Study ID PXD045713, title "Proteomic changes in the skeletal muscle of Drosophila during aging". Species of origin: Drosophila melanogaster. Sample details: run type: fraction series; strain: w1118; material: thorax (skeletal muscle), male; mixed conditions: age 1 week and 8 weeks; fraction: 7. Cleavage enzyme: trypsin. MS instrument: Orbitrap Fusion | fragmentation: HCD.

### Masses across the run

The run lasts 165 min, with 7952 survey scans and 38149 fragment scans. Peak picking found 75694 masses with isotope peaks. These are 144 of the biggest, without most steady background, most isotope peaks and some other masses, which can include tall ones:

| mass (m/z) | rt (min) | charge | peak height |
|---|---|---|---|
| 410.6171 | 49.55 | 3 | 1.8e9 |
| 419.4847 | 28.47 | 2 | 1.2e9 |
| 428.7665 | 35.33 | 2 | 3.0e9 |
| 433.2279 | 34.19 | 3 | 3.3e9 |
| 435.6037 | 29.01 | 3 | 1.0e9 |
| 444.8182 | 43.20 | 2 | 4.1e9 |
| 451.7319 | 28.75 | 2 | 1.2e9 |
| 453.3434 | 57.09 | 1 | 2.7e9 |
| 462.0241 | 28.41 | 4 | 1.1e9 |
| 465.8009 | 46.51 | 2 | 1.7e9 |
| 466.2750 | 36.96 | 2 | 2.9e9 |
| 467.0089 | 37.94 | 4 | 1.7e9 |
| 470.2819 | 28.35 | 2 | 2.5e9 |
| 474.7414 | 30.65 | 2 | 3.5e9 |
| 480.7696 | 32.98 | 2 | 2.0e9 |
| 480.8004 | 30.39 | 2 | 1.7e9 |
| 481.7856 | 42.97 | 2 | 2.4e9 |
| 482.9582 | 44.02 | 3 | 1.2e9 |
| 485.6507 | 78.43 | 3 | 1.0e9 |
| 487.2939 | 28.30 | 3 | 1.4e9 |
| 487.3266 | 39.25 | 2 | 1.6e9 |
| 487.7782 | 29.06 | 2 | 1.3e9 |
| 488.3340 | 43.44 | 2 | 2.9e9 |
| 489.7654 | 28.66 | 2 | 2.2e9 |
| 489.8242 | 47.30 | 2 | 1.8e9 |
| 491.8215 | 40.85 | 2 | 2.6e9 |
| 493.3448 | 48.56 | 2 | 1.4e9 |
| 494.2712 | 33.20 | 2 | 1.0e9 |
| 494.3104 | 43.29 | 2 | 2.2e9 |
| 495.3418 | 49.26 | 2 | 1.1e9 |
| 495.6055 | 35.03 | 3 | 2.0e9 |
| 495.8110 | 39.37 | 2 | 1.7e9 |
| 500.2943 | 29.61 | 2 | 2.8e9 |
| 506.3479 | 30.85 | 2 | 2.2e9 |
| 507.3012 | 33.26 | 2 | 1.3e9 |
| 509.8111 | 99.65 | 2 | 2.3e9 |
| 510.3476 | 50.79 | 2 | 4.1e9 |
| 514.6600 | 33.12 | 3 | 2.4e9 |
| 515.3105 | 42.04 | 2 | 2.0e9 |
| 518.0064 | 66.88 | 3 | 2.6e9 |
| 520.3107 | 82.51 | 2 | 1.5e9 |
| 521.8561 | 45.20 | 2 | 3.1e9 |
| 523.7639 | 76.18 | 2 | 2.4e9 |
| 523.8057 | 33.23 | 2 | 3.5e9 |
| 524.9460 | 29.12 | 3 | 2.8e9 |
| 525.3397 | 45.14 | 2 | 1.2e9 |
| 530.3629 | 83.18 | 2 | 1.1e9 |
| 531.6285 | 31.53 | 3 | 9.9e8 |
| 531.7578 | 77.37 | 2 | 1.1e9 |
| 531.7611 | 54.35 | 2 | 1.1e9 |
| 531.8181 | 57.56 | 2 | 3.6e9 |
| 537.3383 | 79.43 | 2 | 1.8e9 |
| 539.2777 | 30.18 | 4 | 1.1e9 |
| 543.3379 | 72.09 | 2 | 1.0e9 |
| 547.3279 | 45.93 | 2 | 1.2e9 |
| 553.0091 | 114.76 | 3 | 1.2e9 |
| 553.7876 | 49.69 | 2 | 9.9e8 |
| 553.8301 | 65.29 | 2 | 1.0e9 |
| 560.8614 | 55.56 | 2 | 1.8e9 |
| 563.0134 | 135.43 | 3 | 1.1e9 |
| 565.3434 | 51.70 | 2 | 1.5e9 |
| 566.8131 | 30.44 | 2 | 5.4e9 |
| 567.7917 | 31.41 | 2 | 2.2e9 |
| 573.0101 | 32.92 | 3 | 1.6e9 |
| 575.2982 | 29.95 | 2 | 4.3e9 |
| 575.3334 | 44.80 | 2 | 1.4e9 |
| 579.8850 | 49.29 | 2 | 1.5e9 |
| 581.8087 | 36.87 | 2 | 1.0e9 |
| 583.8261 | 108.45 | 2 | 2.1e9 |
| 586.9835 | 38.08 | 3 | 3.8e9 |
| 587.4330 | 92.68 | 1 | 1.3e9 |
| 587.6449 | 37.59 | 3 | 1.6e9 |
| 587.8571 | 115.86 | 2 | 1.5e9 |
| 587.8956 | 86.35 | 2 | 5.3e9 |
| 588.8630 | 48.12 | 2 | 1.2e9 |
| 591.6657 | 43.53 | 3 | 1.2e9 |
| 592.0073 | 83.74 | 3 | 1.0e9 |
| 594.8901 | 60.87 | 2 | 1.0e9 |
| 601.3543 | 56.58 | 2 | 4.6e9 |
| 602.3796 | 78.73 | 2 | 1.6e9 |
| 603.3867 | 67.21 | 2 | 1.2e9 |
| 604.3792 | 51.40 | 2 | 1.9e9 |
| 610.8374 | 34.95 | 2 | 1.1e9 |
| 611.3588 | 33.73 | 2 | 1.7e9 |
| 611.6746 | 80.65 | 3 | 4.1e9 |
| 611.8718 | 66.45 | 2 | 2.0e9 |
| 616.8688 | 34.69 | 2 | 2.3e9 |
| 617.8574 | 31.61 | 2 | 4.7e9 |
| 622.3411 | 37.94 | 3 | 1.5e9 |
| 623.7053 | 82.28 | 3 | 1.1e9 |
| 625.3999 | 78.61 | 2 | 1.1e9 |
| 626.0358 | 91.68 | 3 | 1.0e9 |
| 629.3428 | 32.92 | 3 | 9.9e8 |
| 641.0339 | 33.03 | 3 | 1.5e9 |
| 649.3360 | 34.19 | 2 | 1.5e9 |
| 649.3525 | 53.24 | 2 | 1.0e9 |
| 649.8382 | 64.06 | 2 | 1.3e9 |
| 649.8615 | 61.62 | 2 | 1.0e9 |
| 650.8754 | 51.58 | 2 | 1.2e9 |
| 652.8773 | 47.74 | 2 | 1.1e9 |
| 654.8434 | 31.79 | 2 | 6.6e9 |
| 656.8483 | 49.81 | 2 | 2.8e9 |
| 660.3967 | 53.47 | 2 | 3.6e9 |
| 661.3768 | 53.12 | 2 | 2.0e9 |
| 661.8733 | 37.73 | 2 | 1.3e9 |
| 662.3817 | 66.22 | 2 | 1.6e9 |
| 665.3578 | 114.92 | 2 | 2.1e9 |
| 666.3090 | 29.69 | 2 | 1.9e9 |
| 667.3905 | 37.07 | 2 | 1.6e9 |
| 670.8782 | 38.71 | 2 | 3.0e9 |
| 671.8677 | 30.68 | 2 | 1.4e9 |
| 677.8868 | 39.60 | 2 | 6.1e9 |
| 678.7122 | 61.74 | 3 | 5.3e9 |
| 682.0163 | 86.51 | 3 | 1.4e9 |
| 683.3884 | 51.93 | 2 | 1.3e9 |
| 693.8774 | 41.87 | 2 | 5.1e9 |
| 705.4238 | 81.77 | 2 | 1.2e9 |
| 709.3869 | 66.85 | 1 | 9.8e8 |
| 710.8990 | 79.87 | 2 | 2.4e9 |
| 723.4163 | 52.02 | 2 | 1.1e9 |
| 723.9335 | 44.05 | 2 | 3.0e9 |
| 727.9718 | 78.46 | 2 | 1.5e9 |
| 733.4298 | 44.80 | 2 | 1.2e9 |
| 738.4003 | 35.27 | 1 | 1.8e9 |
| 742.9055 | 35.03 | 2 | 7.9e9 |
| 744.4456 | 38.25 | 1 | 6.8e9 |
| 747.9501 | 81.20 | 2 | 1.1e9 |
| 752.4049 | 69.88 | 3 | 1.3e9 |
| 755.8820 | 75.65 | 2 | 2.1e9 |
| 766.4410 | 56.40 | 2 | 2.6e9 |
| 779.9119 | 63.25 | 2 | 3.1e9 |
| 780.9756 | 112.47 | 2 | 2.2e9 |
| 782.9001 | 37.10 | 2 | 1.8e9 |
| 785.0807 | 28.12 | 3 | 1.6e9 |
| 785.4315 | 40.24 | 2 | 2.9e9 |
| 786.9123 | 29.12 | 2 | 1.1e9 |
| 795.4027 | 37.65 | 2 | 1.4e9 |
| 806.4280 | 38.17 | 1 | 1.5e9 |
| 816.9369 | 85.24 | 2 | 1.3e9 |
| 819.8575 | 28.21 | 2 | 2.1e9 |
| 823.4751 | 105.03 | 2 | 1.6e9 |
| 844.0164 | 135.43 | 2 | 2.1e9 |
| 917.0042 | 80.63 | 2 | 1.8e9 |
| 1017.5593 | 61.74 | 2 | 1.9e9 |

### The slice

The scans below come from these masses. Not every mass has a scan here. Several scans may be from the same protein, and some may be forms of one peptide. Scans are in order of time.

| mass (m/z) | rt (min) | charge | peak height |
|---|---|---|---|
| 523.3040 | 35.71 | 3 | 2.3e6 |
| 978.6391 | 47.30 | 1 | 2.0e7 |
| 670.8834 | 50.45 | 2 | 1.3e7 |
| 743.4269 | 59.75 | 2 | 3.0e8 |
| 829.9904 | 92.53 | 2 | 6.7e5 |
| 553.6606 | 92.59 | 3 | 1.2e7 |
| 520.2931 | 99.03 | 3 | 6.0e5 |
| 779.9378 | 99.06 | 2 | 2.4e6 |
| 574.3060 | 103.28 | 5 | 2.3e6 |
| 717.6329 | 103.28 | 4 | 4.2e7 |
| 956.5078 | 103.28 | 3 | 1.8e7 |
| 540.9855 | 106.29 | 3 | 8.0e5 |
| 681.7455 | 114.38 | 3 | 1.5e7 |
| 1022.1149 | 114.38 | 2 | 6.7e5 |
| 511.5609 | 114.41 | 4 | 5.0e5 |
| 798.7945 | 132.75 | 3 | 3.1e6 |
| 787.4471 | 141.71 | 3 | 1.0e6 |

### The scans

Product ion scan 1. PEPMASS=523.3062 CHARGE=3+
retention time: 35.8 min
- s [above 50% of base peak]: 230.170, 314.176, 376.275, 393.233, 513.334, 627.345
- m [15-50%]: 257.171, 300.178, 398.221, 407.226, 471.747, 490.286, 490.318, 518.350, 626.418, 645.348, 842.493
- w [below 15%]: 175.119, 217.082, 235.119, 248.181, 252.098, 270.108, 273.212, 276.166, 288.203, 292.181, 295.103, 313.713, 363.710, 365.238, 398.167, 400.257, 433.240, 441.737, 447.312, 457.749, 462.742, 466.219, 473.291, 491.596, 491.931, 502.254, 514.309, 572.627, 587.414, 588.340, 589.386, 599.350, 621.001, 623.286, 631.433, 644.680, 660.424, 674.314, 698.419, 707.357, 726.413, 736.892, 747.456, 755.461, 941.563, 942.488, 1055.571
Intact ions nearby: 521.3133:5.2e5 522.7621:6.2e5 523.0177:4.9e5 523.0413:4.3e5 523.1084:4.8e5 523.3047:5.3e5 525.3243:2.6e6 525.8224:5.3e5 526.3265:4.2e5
Call: (tmt)-YPHVSELHK(tmt)
Match confidence: firm
Explained peaks:
376.275 → y1
230.170 → intact tag
513.334 → y2
393.233 → b1
314.176 → b3++
627.345 → b3
257.171 → y2++
842.493 → y5
490.286 → b2
398.221 → b5-H2O++
407.226 → b5++
626.418 → y3
471.747 → b6++
599.350 → a3
462.742 → b6-H2O++
942.488 → b6
365.238 → a1
235.119 → internal PH
363.710 → b4++
755.461 → y4
313.713 → y3++
726.413 → b4
941.563 → y6
588.340 → y8++
1055.571 → b7
698.419 → a4
217.082 → internal SE

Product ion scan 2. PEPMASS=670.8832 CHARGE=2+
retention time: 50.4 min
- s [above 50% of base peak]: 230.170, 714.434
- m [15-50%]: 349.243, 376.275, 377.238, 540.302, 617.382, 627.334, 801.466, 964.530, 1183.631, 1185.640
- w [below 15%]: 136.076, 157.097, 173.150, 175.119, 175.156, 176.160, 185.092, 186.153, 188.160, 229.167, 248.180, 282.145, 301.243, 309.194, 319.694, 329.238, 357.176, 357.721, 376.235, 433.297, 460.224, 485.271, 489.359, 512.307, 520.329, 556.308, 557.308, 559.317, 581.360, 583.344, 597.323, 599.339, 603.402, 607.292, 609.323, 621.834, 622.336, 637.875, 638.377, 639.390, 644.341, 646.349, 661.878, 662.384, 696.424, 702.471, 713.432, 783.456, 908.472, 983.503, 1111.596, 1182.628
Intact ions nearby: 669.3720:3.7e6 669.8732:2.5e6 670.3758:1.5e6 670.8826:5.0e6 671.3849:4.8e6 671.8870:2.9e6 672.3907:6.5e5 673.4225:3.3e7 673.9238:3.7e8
Call: (tmt)-FYSPPSGK(tmt)
Match confidence: firm
Explained peaks:
714.434 → y5
230.170 → intact tag
377.238 → b1
627.334 → b3
540.302 → b2
617.382 → y4
801.466 → y6
349.243 → a1
376.275 → y1
964.530 → y7
512.307 → a2
599.339 → a3
433.297 → y2
520.329 → y3
609.323 → b3-H2O
357.721 → y5++
662.384 → prec-H2O++ 13C
696.424 → y5-H2O
661.878 → prec-H2O++
309.194 → y4++
783.456 → y6-H2O
185.092 → internal SP
157.097 → internal SP-CO
282.145 → internal SPP
136.076 → imm. Y
908.472 → b6

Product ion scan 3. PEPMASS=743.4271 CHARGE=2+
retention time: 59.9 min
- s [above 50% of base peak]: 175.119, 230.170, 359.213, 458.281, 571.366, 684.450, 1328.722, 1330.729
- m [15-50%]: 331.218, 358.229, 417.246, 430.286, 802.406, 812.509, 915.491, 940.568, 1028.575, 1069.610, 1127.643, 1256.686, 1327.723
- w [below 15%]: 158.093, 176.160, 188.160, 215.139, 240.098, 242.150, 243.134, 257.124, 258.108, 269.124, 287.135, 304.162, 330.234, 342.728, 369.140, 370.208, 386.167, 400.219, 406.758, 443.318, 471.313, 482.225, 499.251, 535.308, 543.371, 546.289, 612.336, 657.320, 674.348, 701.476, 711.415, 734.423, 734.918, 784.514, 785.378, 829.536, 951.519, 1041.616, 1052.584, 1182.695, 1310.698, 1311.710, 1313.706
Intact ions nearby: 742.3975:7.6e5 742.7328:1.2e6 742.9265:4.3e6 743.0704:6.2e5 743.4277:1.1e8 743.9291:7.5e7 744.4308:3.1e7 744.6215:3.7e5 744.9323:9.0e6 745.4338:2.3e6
Call: (tmt)-EVILQQEIER
Match confidence: firm
Explained peaks:
571.366 → b3
359.213 → b1
458.281 → b2
175.119 → y1
684.450 → b4
230.170 → intact tag
812.509 → b5
1127.643 → y9
915.491 → y7
1028.575 → y8
331.218 → a1
1069.610 → b7
417.246 → y3
430.286 → a2
802.406 → y6
940.568 → b6
287.135 → y2-NH3
674.348 → y5
258.108 → internal QE
543.371 → a3
242.150 → internal LQ
734.918 → prec-NH3++
304.162 → y2
240.098 → internal QE-H2O
499.251 → internal LQQE
158.093 → y1-NH3
546.289 → y4
257.124 → internal QQ
243.134 → internal EI
784.514 → a5
400.219 → y3-NH3
734.423 → prec-H2O++
386.167 → internal QQE
785.378 → y6-NH3
1182.695 → b8
215.139 → internal EI-CO
1052.584 → b7-NH3
370.208 → internal LQQ
657.320 → y5-NH3
1041.616 → a7

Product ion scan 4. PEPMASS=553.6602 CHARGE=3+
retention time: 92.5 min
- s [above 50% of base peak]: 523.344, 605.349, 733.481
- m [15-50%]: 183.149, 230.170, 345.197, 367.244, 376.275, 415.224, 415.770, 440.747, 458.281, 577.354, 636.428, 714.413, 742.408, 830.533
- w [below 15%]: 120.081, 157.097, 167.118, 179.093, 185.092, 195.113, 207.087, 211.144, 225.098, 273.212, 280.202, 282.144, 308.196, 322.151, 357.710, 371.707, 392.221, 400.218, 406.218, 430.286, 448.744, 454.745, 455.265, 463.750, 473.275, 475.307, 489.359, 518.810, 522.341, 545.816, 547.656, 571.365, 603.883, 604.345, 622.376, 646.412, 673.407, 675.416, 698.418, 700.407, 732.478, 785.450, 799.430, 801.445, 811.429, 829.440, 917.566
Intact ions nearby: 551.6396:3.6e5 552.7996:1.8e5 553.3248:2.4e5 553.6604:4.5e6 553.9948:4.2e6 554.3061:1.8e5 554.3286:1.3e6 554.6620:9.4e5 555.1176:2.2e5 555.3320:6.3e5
Call: (tmt)-DLFHSPPIFK(tmt)
Match confidence: firm
Explained peaks:
605.349 → b3
523.344 → y2
733.481 → y4
415.770 → y5++
458.281 → b2
636.428 → y3
376.275 → y1
742.408 → b4
830.533 → y5
345.197 → b1
183.149 → internal PI-CO
577.354 → a3
367.244 → y4++
230.170 → intact tag
714.413 → a4
415.224 → b5++
406.218 → b5-H2O++
829.440 → b5
371.707 → b4++
430.286 → a2
801.445 → a5
211.144 → internal PI
463.750 → b6++
454.745 → b6-H2O++
157.097 → internal SP-CO
811.429 → b5-H2O
547.656 → prec-H2O+++
225.098 → internal HS
120.081 → imm. F
185.092 → internal SP
308.196 → internal PPI
917.566 → y6
195.113 → internal PP
167.118 → internal PP-CO
322.151 → internal HSP
455.265 → internal PPIF
282.144 → internal SPP
207.087 → internal HS-H2O
518.810 → y7-H2O++

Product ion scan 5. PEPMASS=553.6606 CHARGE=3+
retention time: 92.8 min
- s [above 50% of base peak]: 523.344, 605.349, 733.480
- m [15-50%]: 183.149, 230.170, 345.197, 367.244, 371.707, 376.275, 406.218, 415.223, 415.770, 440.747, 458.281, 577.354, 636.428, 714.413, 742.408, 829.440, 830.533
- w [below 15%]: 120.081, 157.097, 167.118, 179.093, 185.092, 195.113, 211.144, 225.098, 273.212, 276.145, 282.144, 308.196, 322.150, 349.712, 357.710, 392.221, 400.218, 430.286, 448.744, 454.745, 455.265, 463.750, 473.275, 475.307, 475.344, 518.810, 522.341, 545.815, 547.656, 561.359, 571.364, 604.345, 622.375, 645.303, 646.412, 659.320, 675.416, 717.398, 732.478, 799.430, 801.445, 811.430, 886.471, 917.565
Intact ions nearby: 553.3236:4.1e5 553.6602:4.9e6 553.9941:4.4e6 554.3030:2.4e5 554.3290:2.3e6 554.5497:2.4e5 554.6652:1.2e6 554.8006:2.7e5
Same precursor as scan 4 and at about the same time. The peaks in common include that scan's y1, y2, y3, y4, y4++, y5, y5++ and y6.
Call: (tmt)-DLFHSPPIFK(tmt)
Match confidence: firm
Explained peaks:
605.349 → b3
523.344 → y2
733.480 → y4
458.281 → b2
415.770 → y5++
636.428 → y3
376.275 → y1
742.408 → b4
830.533 → y5
345.197 → b1
183.149 → internal PI-CO
367.244 → y4++
577.354 → a3
714.413 → a4
415.223 → b5++
230.170 → intact tag
406.218 → b5-H2O++
829.440 → b5
371.707 → b4++
430.286 → a2
801.445 → a5
463.750 → b6++
211.144 → internal PI
454.745 → b6-H2O++
811.430 → b5-H2O
547.656 → prec-H2O+++
157.097 → internal SP-CO
120.081 → imm. F
225.098 → internal HS
917.565 → y6
308.196 → internal PPI
195.113 → internal PP
185.092 → internal SP
167.118 → internal PP-CO
455.265 → internal PPIF
322.150 → internal HSP
518.810 → y7-H2O++
282.144 → internal SPP

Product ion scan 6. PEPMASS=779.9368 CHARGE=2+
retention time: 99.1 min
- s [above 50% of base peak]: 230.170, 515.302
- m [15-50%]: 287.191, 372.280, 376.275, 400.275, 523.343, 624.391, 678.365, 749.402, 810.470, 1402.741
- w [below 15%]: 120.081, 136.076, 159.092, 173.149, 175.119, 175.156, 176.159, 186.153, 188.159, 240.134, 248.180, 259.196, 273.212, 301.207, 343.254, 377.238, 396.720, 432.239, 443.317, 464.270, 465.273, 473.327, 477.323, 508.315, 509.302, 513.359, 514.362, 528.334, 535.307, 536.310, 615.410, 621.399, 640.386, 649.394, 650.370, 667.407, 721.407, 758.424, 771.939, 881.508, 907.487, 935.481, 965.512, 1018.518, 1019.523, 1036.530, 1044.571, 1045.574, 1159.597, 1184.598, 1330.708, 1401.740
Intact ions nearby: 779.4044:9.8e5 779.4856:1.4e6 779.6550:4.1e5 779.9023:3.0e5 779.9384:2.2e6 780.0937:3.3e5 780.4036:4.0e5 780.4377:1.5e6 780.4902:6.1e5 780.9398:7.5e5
Call: (tmt)-GLDYAWTFK(tmt)
Match confidence: firm
Explained peaks:
230.170 → intact tag
515.302 → b3
376.275 → y1
749.402 → b5
624.391 → y3
523.343 → y2
678.365 → b4
287.191 → b1
810.470 → y4
400.275 → b2
372.280 → a2
1045.574 → y6 13C
935.481 → b6
1044.571 → y6
881.508 → y5
159.092 → imm. W
721.407 → a5
907.487 → a6
136.076 → imm. Y
650.370 → a4
1036.530 → b7
120.081 → imm. F
259.196 → a1
1019.523 → b7-H2O 13C
1018.518 → b7-H2O
1159.597 → y7

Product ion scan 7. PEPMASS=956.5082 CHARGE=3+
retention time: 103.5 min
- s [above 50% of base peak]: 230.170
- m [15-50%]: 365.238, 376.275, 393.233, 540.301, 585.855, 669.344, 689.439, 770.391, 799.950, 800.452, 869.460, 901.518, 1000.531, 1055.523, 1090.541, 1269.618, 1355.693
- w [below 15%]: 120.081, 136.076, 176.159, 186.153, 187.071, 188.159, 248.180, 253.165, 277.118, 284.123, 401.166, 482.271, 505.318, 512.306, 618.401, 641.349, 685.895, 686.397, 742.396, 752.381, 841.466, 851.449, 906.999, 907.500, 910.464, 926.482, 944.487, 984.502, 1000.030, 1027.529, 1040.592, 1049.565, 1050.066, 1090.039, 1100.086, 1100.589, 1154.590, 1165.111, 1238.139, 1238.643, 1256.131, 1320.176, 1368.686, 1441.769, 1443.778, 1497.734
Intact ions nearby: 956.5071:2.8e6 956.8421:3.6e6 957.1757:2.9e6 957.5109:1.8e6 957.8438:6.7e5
Call: (tmt)-YFETVGEVDVEAELRPDAIEK(tmt)
Match confidence: firm
Explained peaks:
230.170 → intact tag
689.439 → y4
393.233 → b1
901.518 → y6
669.344 → b3
376.275 → y1
770.391 → b4
800.452 → y12++ 13C
799.950 → y12++
869.460 → b5
365.238 → a1
1269.618 → b9
585.855 → y8++
540.301 → b2
1055.523 → b7
1000.531 → y16++ 13C
686.397 → y10++ 13C
505.318 → y2
926.482 → b6
685.895 → y10++
1100.589 → y18++ 13C
641.349 → a3
1000.030 → y16++
1090.039 → b17++
907.500 → y14++ 13C
1050.066 → y17++ 13C
512.306 → a2
1100.086 → y18++
841.466 → a5
1040.592 → y7-NH3
120.081 → imm. F
752.381 → b4-H2O
742.396 → a4
851.449 → b5-H2O
618.401 → y3
1154.590 → b8
284.123 → internal PDA
253.165 → y2++
277.118 → internal FE
906.999 → y14++
187.071 → internal GE
1027.529 → a7
482.271 → internal LRPD
1049.565 → y17++
1497.734 → b11
1238.139 → y20++
401.166 → internal GEVD
1368.686 → b10
136.076 → imm. Y

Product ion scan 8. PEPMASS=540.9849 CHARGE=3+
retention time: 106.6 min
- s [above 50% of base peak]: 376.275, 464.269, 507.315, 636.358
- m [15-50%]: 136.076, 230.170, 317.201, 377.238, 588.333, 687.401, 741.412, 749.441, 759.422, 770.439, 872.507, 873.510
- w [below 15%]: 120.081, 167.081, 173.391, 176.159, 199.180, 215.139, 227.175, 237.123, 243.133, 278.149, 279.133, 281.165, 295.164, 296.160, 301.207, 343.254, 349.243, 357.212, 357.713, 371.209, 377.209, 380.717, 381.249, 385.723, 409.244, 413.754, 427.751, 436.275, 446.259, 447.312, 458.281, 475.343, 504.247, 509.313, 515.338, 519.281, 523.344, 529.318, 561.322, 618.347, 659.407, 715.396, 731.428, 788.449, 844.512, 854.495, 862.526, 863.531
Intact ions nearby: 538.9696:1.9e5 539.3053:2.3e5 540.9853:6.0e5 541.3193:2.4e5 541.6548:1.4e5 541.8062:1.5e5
Call: (tmt)-SFPPTLIEMK(tmt)
Match confidence: firm
Explained peaks:
464.269 → b2
636.358 → y3
376.275 → y1
507.315 → y2
759.422 → b5
741.412 → b5-H2O
230.170 → intact tag
872.507 → b6
749.441 → y4
317.201 → b1
618.347 → y3-H2O
436.275 → a2
731.428 → y4-H2O
844.512 → y5-H2O
120.081 → imm. F
215.139 → internal TL
561.322 → b3
243.133 → internal IE
199.180 → internal LI-CO
278.149 → internal PPT-H2O
446.259 → b2-H2O
854.495 → b6-H2O
409.244 → internal PPTL
227.175 → internal LI
862.526 → y5
296.160 → internal PPT

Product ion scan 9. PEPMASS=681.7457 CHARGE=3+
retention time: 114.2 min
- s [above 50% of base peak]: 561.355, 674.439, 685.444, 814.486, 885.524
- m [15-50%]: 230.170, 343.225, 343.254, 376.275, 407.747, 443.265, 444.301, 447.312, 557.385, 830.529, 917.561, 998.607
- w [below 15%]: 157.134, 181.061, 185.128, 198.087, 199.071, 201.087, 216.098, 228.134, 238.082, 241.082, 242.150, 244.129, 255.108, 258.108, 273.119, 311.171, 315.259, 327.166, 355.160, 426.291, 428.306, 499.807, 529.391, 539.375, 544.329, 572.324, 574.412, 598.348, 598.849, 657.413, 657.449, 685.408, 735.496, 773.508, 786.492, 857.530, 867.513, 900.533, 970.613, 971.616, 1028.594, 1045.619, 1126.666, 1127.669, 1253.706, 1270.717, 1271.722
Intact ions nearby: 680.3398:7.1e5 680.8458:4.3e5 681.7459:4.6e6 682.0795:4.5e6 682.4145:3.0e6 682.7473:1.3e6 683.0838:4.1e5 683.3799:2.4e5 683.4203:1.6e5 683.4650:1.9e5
Call: (tmt)-ITLQEALQSGVLNAK(tmt)
Match confidence: firm
Explained peaks:
885.524 → b6
561.355 → y3
814.486 → b5
674.439 → y4
685.444 → b4
376.275 → y1
557.385 → b3
447.312 → y2
230.170 → intact tag
998.607 → b7
917.561 → y7
444.301 → b2
830.529 → y6
343.254 → b1
544.329 → y3-NH3
242.150 → internal LQ
773.508 → y5
786.492 → a5
198.087 → internal QS-H2O
258.108 → internal QE
255.108 → internal QSG-H2O
1045.619 → y8
857.530 → a6
657.413 → y4-NH3
1127.669 → b8 13C
1126.666 → b8
216.098 → internal QS
1028.594 → y8-NH3
315.259 → a1
244.129 → internal SGV
657.449 → a4
529.391 → a3
971.616 → a7 13C
970.613 → a7
228.134 → internal LN
1271.722 → b10 13C
426.291 → b2-H2O
539.375 → b3-H2O
157.134 → internal AL-CO
900.533 → y7-NH3
273.119 → internal QSG
1270.717 → b10
185.128 → internal AL
867.513 → b6-H2O
201.087 → internal EA

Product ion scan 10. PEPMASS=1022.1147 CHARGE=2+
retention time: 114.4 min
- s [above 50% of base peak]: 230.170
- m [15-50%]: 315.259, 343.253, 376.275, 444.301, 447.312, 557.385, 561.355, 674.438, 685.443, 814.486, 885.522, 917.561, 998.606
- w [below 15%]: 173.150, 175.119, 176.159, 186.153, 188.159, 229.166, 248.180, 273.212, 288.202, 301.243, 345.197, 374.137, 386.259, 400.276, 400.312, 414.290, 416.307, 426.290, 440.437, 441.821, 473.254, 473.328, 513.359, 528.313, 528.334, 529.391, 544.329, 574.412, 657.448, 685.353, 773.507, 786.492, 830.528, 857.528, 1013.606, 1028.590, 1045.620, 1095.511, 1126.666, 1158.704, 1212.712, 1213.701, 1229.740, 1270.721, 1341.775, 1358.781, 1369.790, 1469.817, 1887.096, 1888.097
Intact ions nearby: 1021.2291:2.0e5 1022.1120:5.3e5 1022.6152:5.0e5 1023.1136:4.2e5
Same neutral mass as scan 9, at another charge and at about the same time. The peaks in common include that scan's y1, y2, y3, y4, y5, y6, y7 and y8.
Call: (tmt)-ITLQEALQSGVLNAK(tmt)
Match confidence: firm
Explained peaks:
230.170 → intact tag
814.486 → b5
376.275 → y1
343.253 → b1
885.522 → b6
444.301 → b2
561.355 → y3
917.561 → y7
685.443 → b4
315.259 → a1
557.385 → b3
674.438 → y4
447.312 → y2
998.606 → b7
830.528 → y6
1126.666 → b8
657.448 → a4
1013.606 → prec-NH3++
1045.620 → y8
426.290 → b2-H2O
1270.721 → b10
1229.740 → y10
786.492 → a5
1158.704 → y9
1213.701 → b9
857.528 → a6
1358.781 → y11
1469.817 → y12-NH3
1028.590 → y8-NH3
529.391 → a3
416.307 → a2
1369.790 → b11
544.329 → y3-NH3
773.507 → y5
1212.712 → y10-NH3

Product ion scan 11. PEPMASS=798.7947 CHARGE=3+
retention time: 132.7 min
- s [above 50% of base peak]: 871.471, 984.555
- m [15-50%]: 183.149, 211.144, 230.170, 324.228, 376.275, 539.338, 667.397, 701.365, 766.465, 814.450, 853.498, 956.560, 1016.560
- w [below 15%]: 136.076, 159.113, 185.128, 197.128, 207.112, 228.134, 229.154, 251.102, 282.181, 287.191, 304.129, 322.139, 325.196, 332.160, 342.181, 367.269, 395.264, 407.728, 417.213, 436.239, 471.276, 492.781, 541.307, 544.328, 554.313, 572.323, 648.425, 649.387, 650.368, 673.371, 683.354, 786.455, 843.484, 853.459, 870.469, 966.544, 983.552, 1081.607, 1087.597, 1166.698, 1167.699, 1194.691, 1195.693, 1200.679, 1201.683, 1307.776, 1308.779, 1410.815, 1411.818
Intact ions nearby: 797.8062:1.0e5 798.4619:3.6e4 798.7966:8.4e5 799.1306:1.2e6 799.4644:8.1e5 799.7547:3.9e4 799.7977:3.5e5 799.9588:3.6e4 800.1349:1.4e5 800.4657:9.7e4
Call: (tmt)-GPSTELGLPILAYSVQYK(tmt)
Match confidence: firm
Explained peaks:
871.471 → b7
984.555 → b8
539.338 → y2
667.397 → y3
376.275 → y1
183.149 → internal LP-CO
701.365 → b5
211.144 → internal LP
853.498 → y5
230.170 → intact tag
956.560 → a8
1016.560 → y6
324.228 → internal LPI
766.465 → y4
814.450 → b6
1087.597 → y7
1195.693 → b10 13C
1194.691 → b10
650.368 → y3-NH3
136.076 → imm. Y
395.264 → internal PILA
572.323 → b4
966.544 → b8-H2O
673.371 → a5
1201.683 → y8 13C
649.387 → y3-H2O
1200.679 → y8
786.455 → a6
853.459 → b7-H2O
471.276 → b3
1308.779 → b11 13C
1411.818 → y10 13C
554.313 → b4-H2O
287.191 → b1
251.102 → internal YS
1307.776 → b11
185.128 → internal LA
1410.815 → y10
304.129 → internal AYS-H2O
1167.699 → a10 13C
1166.698 → a10
228.134 → internal VQ
683.354 → b5-H2O
1081.607 → b9
544.328 → a4
322.139 → internal AYS

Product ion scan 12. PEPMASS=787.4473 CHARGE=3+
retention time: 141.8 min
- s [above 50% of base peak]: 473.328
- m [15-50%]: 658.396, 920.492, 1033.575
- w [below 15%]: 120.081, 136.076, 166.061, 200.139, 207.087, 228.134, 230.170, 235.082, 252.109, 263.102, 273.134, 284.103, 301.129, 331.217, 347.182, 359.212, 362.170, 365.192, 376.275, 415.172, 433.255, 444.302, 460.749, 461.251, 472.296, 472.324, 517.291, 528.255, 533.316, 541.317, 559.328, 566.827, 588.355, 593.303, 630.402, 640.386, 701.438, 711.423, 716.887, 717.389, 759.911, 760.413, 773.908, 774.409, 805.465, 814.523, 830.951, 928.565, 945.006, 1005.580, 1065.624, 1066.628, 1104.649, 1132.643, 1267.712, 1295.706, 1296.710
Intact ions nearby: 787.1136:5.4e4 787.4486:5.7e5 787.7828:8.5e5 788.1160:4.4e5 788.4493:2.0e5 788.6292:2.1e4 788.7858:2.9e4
Call: (tmt)-ELSVFDLVYHNLIDPK(tmt)
Match confidence: firm
Explained peaks:
473.328 → y2
920.492 → b6
1033.575 → b7
658.396 → b4
1132.643 → b8
230.170 → intact tag
588.355 → y3
376.275 → y1
559.328 → b3
136.076 → imm. Y
252.109 → internal HN
1296.710 → b9 13C
301.129 → internal YH
1295.706 → b9
359.212 → b1
928.565 → y6
472.296 → b2
701.438 → y4
263.102 → internal FD
415.172 → internal YHN
805.465 → b5
814.523 → y5
120.081 → imm. F
273.134 → internal YH-CO
773.908 → b11++
640.386 → b4-H2O
717.389 → b10++ 13C
365.192 → internal HNL
331.217 → a1
630.402 → a4
1005.580 → a7
541.317 → b3-H2O
533.316 → y7++
200.139 → internal NL-CO
716.887 → b10++
528.255 → internal YHNL
1104.649 → a8
1066.628 → y7 13C
228.134 → internal NL
1267.712 → a9
1065.624 → y7
444.302 → a2
362.170 → internal VFD

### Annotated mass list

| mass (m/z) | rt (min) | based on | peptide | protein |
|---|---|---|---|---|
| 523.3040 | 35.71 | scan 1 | (tmt)-YPHVSELHK(tmt) | shot |
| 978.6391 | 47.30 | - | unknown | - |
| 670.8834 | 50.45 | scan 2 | (tmt)-FYSPPSGK(tmt) | cass |
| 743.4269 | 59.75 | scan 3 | (tmt)-EVILQQEIER | shot |
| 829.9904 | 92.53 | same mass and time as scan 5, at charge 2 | (tmt)-DLFHSPPIFK(tmt) | cass |
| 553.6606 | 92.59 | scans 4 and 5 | (tmt)-DLFHSPPIFK(tmt) | cass |
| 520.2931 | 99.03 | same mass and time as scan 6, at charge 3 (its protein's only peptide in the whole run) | (tmt)-GLDYAWTFK(tmt) | Fuca (rests on one peptide) |
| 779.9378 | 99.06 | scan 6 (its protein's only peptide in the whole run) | (tmt)-GLDYAWTFK(tmt) | Fuca (rests on one peptide) |
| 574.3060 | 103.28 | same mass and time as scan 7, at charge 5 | (tmt)-YFETVGEVDVEAELRPDAIEK(tmt) | shot |
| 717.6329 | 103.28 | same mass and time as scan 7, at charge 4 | (tmt)-YFETVGEVDVEAELRPDAIEK(tmt) | shot |
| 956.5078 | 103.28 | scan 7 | (tmt)-YFETVGEVDVEAELRPDAIEK(tmt) | shot |
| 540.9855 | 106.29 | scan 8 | (tmt)-SFPPTLIEMK(tmt) | shot |
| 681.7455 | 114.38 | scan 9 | (tmt)-ITLQEALQSGVLNAK(tmt) | shot |
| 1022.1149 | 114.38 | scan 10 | (tmt)-ITLQEALQSGVLNAK(tmt) | shot |
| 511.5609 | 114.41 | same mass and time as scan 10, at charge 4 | (tmt)-ITLQEALQSGVLNAK(tmt) | shot |
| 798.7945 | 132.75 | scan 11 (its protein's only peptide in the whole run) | (tmt)-GPSTELGLPILAYSVQYK(tmt) | Fas2 (rests on one peptide) |
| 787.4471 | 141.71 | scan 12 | (tmt)-ELSVFDLVYHNLIDPK(tmt) | shot |

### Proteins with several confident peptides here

- Scans 1, 3, 7, 8, 9, 10 and 12: 6 peptides of Short stop, isoform H (shot, A1Z9J3). These scans cover residues 369-378, 412-432, 445-454, 531-539, 1717-1731 and 1933-1948 of its 8805 residues.
- Scans 2, 4 and 5: 2 peptides of Apoptosis inhibitor 5 homolog (cass, Q9V431). These scans cover residues 431-440 and 491-498 of its 536 residues.